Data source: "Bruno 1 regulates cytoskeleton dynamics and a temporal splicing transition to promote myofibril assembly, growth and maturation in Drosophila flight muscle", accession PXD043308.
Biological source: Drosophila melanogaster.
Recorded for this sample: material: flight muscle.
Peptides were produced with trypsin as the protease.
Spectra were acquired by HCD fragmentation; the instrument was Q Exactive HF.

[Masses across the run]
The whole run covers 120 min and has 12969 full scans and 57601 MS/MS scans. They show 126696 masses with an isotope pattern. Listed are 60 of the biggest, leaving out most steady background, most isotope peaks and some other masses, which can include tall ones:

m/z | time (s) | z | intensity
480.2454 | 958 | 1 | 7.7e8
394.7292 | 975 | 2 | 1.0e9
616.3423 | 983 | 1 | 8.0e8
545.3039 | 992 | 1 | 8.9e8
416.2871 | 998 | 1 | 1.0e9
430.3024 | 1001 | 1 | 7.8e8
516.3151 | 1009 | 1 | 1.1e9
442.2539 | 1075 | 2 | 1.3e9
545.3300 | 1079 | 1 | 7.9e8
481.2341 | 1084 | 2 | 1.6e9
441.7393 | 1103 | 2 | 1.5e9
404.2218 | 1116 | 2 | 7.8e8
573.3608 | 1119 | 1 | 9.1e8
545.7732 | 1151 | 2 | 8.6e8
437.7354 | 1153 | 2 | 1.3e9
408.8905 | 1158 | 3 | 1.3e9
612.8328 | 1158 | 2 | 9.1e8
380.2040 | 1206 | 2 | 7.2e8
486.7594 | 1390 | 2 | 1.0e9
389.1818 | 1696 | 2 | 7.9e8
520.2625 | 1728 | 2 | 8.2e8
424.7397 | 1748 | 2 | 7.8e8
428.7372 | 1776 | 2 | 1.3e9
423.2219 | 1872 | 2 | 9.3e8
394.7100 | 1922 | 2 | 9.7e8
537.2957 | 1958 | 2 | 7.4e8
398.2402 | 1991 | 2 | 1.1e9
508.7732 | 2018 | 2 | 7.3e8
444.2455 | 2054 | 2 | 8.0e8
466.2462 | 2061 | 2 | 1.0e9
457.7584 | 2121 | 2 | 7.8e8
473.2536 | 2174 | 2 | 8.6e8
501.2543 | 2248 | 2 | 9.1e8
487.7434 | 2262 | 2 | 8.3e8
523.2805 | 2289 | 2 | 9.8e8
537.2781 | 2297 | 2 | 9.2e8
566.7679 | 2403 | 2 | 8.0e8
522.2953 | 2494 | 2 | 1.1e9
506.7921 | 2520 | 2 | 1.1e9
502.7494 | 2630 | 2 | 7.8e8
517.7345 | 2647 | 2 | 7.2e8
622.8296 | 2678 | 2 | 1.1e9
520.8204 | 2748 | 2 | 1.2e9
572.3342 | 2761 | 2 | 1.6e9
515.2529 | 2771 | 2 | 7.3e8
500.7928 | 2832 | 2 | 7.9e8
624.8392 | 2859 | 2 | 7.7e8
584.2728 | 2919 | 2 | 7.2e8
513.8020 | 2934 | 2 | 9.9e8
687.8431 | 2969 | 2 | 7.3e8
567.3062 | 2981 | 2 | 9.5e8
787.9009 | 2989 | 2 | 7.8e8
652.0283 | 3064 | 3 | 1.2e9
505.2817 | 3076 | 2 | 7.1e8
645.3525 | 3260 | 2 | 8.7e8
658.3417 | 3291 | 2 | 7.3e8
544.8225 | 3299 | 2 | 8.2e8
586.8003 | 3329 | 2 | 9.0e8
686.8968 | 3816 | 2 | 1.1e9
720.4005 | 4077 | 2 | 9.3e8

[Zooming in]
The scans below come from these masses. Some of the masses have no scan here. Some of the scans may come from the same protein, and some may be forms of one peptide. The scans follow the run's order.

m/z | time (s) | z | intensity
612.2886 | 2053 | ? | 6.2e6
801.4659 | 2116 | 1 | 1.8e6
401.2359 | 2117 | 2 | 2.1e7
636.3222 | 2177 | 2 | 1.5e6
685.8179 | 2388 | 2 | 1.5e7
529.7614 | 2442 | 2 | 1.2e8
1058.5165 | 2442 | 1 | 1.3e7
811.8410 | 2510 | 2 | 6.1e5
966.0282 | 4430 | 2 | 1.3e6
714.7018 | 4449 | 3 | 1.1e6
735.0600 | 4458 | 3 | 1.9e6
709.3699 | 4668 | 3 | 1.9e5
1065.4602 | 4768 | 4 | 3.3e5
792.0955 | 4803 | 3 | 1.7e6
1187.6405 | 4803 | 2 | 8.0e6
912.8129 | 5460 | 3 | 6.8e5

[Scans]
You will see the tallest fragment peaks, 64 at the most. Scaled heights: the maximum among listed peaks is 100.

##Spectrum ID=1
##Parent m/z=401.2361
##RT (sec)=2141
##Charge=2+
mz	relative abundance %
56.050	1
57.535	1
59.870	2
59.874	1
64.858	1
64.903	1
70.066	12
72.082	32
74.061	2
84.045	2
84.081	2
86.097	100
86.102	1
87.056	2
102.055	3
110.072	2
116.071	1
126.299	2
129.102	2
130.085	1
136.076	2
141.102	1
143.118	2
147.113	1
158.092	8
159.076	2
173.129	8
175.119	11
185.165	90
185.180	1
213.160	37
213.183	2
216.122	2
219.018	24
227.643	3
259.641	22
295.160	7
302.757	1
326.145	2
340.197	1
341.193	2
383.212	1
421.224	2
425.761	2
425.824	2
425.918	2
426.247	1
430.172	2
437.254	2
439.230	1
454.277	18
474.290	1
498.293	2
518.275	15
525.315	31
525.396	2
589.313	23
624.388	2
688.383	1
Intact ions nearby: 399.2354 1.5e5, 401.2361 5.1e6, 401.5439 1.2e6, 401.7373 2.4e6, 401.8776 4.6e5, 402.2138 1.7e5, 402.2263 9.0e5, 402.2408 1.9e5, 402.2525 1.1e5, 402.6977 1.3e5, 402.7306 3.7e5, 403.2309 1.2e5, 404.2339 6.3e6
ID: LVAPM[Oxidation]VR (confidence 98%)
From: NADH-ubiquinone oxidoreductase 75 kDa subunit, mitochondrial (ND-75, Q94511)
What each peak is: 70.066: P immonium, 72.082: V immonium, 86.097: L/I immonium, 158.092: y1-NH3+, 175.119: y1+, 185.165: a2+, 213.160: b2+, 227.643: y4-CH4SO++, 259.641: y4++, 295.160: y5++, 421.224: y3+, 454.277: y4-CH4SO+, 518.275: y4+, 525.315: y5-CH4SO+, 589.313: y5+, 688.383: y6+

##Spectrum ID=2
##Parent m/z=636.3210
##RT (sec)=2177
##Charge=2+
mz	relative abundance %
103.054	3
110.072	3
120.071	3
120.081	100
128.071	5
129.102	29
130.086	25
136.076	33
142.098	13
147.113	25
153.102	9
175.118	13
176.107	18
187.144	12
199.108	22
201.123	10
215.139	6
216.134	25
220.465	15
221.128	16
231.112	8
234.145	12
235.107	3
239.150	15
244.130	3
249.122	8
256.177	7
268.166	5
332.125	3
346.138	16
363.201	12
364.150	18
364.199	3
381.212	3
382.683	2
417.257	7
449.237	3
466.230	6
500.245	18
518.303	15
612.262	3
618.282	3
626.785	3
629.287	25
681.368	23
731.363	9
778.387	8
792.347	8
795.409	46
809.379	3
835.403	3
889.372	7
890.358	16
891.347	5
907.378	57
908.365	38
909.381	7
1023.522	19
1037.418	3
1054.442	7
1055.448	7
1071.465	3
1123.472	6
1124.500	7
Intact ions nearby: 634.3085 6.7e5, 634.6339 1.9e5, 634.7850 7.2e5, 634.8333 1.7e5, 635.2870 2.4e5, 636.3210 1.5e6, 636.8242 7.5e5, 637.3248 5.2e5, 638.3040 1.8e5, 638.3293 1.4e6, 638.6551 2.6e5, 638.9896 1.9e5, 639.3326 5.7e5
ID: FTDINYTGK[Carbamidomethyl]R (confidence 75%)
From: NADH-ubiquinone oxidoreductase 75 kDa subunit, mitochondrial (ND-75, Q94511), if the peptide is right
What each peak is: 120.081: F immonium, 136.076: Y immonium, 175.118: y1+, 221.128: a2+, 231.112: b2-H2O+, 249.122: b2+, 346.138: b3-H2O+, 364.150: b3+, 417.257: y3+, 518.303: y4+, 681.368: y5+, 778.387: y6-NH3+, 795.409: y6+, 1023.522: y8+

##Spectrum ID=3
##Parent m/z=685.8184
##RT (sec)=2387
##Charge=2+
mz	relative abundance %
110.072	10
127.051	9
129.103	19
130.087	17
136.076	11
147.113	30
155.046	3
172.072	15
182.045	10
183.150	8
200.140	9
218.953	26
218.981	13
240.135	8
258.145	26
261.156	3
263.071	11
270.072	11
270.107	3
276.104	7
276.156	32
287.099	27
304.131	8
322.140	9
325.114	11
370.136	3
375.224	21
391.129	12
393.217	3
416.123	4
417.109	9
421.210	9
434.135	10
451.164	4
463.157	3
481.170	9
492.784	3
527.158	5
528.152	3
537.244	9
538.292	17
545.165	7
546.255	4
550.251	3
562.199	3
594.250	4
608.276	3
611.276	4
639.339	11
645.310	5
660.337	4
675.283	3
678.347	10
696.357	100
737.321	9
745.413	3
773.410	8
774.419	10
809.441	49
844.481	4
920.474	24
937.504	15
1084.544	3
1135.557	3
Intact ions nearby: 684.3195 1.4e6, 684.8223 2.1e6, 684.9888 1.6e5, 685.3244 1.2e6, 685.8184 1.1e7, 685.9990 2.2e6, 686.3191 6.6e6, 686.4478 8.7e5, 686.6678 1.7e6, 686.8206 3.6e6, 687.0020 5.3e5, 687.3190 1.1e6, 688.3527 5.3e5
ID: GNDM[Oxidation]QIGTYVEK (confidence 99%)
From: NADH-ubiquinone oxidoreductase 75 kDa subunit, mitochondrial (ND-75, Q94511)
What each peak is: 129.103: y1-H2O+, 130.087: y1-NH3+, 136.076: Y immonium, 147.113: y1+, 155.046: b2-NH3+, 172.072: b2+, 258.145: y2-H2O+, 263.071: int. DM[Oxidation], 270.072: b3-NH3+, 276.104: int. M[Oxidation]Q, 276.156: y2+, 287.099: b3+, 304.131: int. GTY-H2O, 322.140: int. GTY, 370.136: b4-CH4SO+, 375.224: y3+, 391.129: int. DM[Oxidation]Q, 416.123: b4-H2O+, 417.109: b4-NH3+, 421.210: int. GTYV, 434.135: b4+, 538.292: y4+, 545.165: b5-NH3+, 562.199: b5+, 639.339: y5+, 675.283: b6+, 678.347: y6-H2O+, 696.357: y6+, 809.441: y7+, 920.474: y8-NH3+, 937.504: y8+, 1084.544: y9+

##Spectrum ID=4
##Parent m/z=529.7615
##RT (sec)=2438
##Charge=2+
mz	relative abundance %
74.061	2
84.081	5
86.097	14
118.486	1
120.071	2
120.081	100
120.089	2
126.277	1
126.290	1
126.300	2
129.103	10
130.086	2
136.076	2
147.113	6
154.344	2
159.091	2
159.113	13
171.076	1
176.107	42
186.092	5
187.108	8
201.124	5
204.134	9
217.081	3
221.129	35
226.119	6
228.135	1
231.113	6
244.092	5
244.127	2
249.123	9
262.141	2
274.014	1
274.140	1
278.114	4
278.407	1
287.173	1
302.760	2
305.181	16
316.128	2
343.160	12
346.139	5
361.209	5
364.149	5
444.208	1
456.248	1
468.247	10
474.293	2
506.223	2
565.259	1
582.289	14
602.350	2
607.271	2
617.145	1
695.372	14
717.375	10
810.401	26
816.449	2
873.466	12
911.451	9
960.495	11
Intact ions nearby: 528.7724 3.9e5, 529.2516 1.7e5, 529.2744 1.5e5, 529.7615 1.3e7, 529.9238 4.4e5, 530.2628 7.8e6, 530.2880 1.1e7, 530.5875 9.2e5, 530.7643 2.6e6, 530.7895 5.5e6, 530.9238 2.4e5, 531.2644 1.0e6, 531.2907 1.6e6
ID: FTDINYTGK (confidence 99%)
From: NADH-ubiquinone oxidoreductase 75 kDa subunit, mitochondrial (ND-75, Q94511)
What each peak is: 74.061: T immonium, 84.081: K-NH3 immonium, 86.097: L/I immonium, 120.081: F immonium, 129.103: y1-H2O+, 130.086: y1-NH3+, 136.076: Y immonium, 147.113: y1+, 187.108: y2-NH3+, 204.134: y2+, 217.081: int. TD, 221.129: a2+, 228.135: int. IN, 231.113: b2-H2O+, 249.123: b2+, 278.114: int. NY, 287.173: y3-H2O+, 305.181: y3+, 343.160: int. DIN, 346.139: b3-H2O+, 364.149: b3+, 444.208: int. TDIN, 468.247: y4+, 506.223: int. DINY, 565.259: y5-NH3+, 582.289: y5+, 695.372: y6+, 810.401: y7+, 911.451: y8+
Probable co-eluting peptide: VSGVDQIVDK, charge 2, m/z 530.29; its peaks: 244.127: b3+, 262.141: y2+, 361.209: y3+, 474.293: y4+, 602.350: y5+, 717.375: y6+, 816.449: y7+, 873.466: y8+, 960.495: y9+

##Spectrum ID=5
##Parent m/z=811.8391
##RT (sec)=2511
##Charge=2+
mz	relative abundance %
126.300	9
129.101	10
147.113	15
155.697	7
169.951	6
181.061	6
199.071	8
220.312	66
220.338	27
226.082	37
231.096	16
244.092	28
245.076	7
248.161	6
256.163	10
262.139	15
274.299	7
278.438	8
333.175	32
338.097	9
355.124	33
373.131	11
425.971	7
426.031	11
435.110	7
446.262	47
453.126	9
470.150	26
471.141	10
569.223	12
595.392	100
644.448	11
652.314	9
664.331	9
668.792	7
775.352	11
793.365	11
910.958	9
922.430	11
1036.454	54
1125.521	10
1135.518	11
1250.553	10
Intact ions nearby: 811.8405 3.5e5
ID: ENEDVNEEW[Dioxidation]LADK (confidence 90%)
From: NADH-ubiquinone oxidoreductase 75 kDa subunit, mitochondrial (ND-75, Q94511)
What each peak is: 129.101: y1-H2O+, 147.113: y1+, 226.082: b2-H2O+, 244.092: b2+, 245.076: int. ED, 262.139: y2+, 333.175: y3+, 355.124: b3-H2O+, 373.131: b3+, 446.262: y4+, 470.150: b4-H2O+, 471.141: b4-NH3+, 569.223: b5-H2O+, 664.331: y5+, 775.352: y6-H2O+, 793.365: y6+, 922.430: y7+, 1036.454: y8+, 1135.518: y9+, 1250.553: y10+

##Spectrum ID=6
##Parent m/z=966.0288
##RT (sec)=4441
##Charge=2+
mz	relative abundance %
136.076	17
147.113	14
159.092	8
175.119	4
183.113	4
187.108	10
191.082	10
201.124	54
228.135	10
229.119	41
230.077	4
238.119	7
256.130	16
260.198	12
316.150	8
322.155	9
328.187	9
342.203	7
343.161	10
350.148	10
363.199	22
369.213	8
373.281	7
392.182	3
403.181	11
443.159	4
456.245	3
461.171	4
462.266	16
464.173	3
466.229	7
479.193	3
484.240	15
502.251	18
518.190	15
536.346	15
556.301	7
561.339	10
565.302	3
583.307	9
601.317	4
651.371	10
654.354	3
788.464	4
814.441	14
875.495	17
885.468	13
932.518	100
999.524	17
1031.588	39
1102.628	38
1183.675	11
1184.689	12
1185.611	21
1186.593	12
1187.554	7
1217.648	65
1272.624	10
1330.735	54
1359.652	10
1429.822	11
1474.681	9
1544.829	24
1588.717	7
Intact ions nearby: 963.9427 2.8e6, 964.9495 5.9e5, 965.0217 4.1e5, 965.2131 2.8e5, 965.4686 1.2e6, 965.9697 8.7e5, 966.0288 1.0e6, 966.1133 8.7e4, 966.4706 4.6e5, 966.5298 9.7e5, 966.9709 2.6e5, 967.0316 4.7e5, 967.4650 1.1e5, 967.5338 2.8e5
ID: VSSIDVLDAVGSNIVVSTR (confidence 99%)
From: NADH-ubiquinone oxidoreductase 75 kDa subunit, mitochondrial (ND-75, Q94511)
What each peak is: 175.119: y1+, 183.113: int. SI-H2O, 187.108: b2+, 201.124: int. SI, 228.135: int. NI, 256.130: b3-H2O+, 316.150: int. SID, 328.187: int. IDV, 343.161: int. DAVG, 363.199: y3+, 369.213: b4-H2O+, 403.181: int. SSID, 462.266: y4+, 484.240: b5-H2O+, 502.251: b5+, 561.339: y5+, 583.307: b6-H2O+, 601.317: b6+, 788.464: y7+, 875.495: y8+, 932.518: y9+, 999.524: b10+, 1031.588: y10+, 1102.628: y11+, 1217.648: y12+, 1330.735: y13+, 1544.829: y15+
Probable co-eluting peptide: DILNDSSWNAYDYIIK, charge 2, m/z 965.47; its peaks: 147.113: y1+, 229.119: b2+, 260.198: y2+, 342.203: b3+, 373.281: y3+, 456.245: b4+, 536.346: y4+, 651.371: y5+, 814.441: y6+, 885.468: y7+, 1272.624: y10+, 1359.652: y11+, 1474.681: y12+

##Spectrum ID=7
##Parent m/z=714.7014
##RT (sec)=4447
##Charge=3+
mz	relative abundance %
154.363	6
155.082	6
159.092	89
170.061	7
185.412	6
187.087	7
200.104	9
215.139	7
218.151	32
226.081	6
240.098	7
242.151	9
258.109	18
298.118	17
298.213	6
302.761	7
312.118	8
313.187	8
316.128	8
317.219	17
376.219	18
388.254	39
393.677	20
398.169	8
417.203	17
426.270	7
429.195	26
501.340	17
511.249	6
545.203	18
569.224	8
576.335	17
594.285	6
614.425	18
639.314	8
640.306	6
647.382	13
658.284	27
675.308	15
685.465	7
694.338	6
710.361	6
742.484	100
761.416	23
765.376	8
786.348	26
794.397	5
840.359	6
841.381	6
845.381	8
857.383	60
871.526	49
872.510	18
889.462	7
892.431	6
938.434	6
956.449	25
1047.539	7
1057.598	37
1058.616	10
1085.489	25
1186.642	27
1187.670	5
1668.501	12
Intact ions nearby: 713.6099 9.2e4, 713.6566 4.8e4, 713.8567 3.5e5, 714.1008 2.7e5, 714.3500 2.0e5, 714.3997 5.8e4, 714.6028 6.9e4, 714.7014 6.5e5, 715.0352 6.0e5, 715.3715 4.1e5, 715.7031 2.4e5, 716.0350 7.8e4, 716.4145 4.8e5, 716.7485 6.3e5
ID: M[Oxidation]PNGELQAVEWEGALIAVAK (confidence 99%)
From: NADH-ubiquinone oxidoreductase 75 kDa subunit, mitochondrial (ND-75, Q94511)
What each peak is: 159.092: W immonium, 200.104: int. QA, 218.151: y2+, 240.098: int. EGA-H2O, 242.151: int. LQ, 258.109: int. EGA, 298.118: int. EW-H2O, 298.213: int. ALI, 313.187: int. LQA, 316.128: int. EW, 317.219: y3+, 388.254: y4+, 398.169: int. PNGE, 501.340: y5+, 511.249: int. PNGEL, 545.203: b5+, 594.285: b6-CH4SO+, 614.425: y6+, 639.314: int. PNGELQ, 658.284: b6+, 685.465: y7+, 742.484: y8+, 786.348: b7+, 840.359: b8-NH3+, 857.383: b8+, 871.526: y9+, 938.434: b9-H2O+, 956.449: b9+, 1057.598: y10+, 1085.489: b10+, 1186.642: y11+

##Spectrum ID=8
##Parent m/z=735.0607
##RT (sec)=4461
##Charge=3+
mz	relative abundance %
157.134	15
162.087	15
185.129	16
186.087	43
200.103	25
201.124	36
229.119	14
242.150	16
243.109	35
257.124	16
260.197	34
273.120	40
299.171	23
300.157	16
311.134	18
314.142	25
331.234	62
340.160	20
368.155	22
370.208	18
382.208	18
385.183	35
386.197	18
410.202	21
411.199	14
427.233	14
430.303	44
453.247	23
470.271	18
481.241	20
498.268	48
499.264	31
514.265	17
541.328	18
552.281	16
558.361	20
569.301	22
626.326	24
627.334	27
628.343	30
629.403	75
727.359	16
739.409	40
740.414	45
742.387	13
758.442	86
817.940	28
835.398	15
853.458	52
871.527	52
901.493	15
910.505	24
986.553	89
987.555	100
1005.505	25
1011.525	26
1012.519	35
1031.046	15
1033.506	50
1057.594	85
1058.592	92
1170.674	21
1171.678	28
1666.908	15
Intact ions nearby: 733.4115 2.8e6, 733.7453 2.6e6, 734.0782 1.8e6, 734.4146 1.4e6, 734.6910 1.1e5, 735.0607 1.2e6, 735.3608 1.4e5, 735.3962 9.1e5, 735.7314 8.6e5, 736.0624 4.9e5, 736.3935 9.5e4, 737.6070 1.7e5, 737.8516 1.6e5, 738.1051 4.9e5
ID: unknown

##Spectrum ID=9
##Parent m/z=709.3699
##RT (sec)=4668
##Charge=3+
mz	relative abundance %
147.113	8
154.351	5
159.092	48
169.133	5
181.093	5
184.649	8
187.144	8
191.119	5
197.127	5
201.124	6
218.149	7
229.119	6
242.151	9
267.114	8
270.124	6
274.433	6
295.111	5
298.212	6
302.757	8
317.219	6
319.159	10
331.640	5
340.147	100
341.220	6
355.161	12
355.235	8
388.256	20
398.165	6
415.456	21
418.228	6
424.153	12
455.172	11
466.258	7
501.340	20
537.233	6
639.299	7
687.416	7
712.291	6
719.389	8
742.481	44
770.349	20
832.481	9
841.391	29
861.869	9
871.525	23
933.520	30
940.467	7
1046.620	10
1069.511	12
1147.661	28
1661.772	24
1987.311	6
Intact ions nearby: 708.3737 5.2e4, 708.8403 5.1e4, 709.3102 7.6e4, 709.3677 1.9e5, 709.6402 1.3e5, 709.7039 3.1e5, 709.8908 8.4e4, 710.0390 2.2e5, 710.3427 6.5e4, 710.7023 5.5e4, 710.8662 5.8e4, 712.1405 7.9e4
Relative to scan 7, the neutral mass is about 15.99 Da lighter. The peaks in common include scan 7's y2+, y3+, y4+, y5+, y8+ and y9+. Moved by the same mass: scan 7's b7+ to 770.349, b8+ to 841.391, b9+ to 940.467, b10+ to 1069.511.
ID: MPNGELQAVEWEGALIAVAK (confidence 99%)
From: NADH-ubiquinone oxidoreductase 75 kDa subunit, mitochondrial (ND-75, Q94511)
What each peak is: 147.113: y1+, 159.092: W immonium, 201.124: y2-NH3+, 218.149: y2+, 242.151: int. GAL, 298.212: int. ALI, 317.219: y3+, 355.235: int. GALI, 388.256: y4+, 398.165: int. PNGE, 501.340: y5+, 742.481: y8+, 770.349: b7+, 841.391: b8+, 871.525: y9+, 940.467: b9+, 1069.511: b10+

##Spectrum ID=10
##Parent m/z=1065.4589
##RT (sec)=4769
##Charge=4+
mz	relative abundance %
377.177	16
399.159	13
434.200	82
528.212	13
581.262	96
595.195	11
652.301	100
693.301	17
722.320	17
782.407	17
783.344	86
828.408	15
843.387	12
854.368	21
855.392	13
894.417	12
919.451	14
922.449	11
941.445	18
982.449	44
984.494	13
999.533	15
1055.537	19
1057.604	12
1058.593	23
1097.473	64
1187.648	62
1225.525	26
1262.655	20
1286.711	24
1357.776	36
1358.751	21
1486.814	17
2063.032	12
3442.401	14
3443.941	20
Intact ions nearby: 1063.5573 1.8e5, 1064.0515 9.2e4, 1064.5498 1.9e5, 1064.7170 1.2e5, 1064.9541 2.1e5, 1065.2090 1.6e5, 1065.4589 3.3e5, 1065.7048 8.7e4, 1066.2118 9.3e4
ID: EGVMEFLLMNHPLDC[Carbamidomethyl]PIC[Carbamidomethyl]DQGGEC[Carbamidomethyl]DLQDQAMAFGSDR via the M+3 peak (confidence 85%)
From: NADH-ubiquinone oxidoreductase 75 kDa subunit, mitochondrial (ND-75, Q94511)
What each peak is: 377.177: y3+, 434.200: y4+, 528.212: b5-H2O+, 581.262: y5+, 652.301: y6+, 693.301: b6+, 783.344: y7+, 854.368: y8+, 919.451: b8+, 982.449: y9+, 1097.473: y10+, 1225.525: y11+

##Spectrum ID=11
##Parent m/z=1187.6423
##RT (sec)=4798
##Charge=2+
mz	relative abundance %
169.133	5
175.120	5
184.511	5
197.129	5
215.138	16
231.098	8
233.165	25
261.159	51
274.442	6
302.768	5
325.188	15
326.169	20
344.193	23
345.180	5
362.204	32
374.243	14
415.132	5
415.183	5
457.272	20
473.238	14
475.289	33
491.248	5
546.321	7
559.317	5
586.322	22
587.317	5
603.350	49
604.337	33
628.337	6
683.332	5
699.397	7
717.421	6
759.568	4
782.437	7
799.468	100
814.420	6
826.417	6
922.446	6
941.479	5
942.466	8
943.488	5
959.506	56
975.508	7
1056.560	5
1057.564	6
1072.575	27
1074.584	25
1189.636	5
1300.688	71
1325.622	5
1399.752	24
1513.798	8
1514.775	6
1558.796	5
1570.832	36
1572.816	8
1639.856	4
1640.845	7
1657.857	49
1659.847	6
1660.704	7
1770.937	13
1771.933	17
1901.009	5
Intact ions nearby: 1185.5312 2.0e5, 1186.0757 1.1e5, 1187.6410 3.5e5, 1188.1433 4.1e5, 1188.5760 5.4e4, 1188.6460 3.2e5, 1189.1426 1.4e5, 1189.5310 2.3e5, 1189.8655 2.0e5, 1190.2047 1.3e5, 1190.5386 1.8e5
ID: LFLTELSGNVIDLC[Carbamidomethyl]PVGALTNK (confidence 99%)
From: NADH-ubiquinone oxidoreductase 75 kDa subunit, mitochondrial (ND-75, Q94511)
What each peak is: 169.133: int. PV-CO, 197.129: int. PV, 215.138: int. LT, 231.098: int. TE, 233.165: a2+, 261.159: b2+, 325.188: int. PVGA, 344.193: y3-H2O+, 345.180: y3-NH3+, 362.204: y3+, 374.243: b3+, 457.272: y4-H2O+, 475.289: b4+, 491.248: int. FLTE, 546.321: y5+, 586.322: b5-H2O+, 603.350: y6+, 604.337: b5+, 699.397: b6-H2O+, 717.421: b6+, 782.437: y8-NH3+, 799.468: y8+, 941.479: y9-H2O+, 942.466: y9-NH3+, 959.506: y9+, 975.508: b9+, 1056.560: b10-H2O+, 1057.564: y20++, 1072.575: y10+, 1074.584: b10+, 1300.688: y12+, 1399.752: y13+, 1513.798: y14+, 1558.796: b14-NH3+, 1570.832: y15+, 1639.856: y16-H2O+, 1640.845: y16-NH3+, 1657.857: y16+, 1770.937: y17+, 1771.933: b16+

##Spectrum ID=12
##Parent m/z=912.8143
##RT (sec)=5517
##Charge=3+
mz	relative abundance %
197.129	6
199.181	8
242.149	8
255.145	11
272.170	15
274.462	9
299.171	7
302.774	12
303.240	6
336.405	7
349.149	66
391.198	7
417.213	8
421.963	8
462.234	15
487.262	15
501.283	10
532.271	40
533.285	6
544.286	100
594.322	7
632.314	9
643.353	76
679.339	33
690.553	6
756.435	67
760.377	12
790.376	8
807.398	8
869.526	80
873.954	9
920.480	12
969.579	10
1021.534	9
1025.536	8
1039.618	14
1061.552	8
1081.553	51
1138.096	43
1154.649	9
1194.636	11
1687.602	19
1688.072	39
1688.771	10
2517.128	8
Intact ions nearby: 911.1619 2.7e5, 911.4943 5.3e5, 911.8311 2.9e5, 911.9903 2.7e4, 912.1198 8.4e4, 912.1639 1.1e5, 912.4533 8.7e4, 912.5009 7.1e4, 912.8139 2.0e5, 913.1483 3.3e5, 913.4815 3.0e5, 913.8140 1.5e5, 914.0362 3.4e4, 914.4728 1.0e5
ID: ANYLLNSTIAGLEEADAVLLVGTNPR with a sodium ion in place of a proton (+21.982 Da) (unlocalised) (confidence 90%)
From: NADH-ubiquinone oxidoreductase 75 kDa subunit, mitochondrial (ND-75, Q94511)
What each peak is: 242.149: int. IAG, 255.145: y2-NH3+, 272.170: y2+, 349.149: b3+, 391.198: int. NYL, 462.234: b4+, 487.262: y4+, 544.286: y5+, 643.353: y6+, 756.435: y7+, 869.526: y8+, 873.954: y17++, 1039.618: y10+, 1061.552: b10+, 1081.553: y21++, 1138.096: y22++, 1154.649: y11+, 1194.636: y23++

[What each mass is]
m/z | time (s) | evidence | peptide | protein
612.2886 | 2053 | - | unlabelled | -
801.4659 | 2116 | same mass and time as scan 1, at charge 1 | LVAPM[Oxidation]VR | ND-75
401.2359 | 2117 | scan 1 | LVAPM[Oxidation]VR | ND-75
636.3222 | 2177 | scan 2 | FTDINYTGK[Carbamidomethyl]R (uncertain) | ND-75, if the peptide is right
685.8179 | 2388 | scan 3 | GNDM[Oxidation]QIGTYVEK | ND-75
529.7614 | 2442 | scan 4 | FTDINYTGK | ND-75
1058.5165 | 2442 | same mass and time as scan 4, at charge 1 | FTDINYTGK | ND-75
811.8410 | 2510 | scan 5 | ENEDVNEEW[Dioxidation]LADK | ND-75
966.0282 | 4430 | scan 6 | VSSIDVLDAVGSNIVVSTR | ND-75
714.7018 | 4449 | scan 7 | M[Oxidation]PNGELQAVEWEGALIAVAK | ND-75
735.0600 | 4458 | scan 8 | unlabelled | -
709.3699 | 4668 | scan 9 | MPNGELQAVEWEGALIAVAK | ND-75
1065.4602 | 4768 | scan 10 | EGVMEFLLMNHPLDC[Carbamidomethyl]PIC[Carbamidomethyl]DQGGEC[Carbamidomethyl]DLQDQAMAFGSDR via the M+3 peak | ND-75
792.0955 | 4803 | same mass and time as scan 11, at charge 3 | LFLTELSGNVIDLC[Carbamidomethyl]PVGALTNK | ND-75
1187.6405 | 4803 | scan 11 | LFLTELSGNVIDLC[Carbamidomethyl]PVGALTNK | ND-75
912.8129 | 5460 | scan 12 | ANYLLNSTIAGLEEADAVLLVGTNPR with a sodium ion in place of a proton (+21.982 Da); the site is not settled | ND-75

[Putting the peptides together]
- Scans 1, 3, 4, 5, 6, 7, 9, 10, 11 and 12: 9 peptides of NADH-ubiquinone oxidoreductase 75 kDa subunit, mitochondrial (ND-75, Q94511). These scans cover residues 124-160, 163-171, 215-248, 262-280, 291-303, 316-342 and 394-419 of its 731 residues. Scan 2 may belong here too.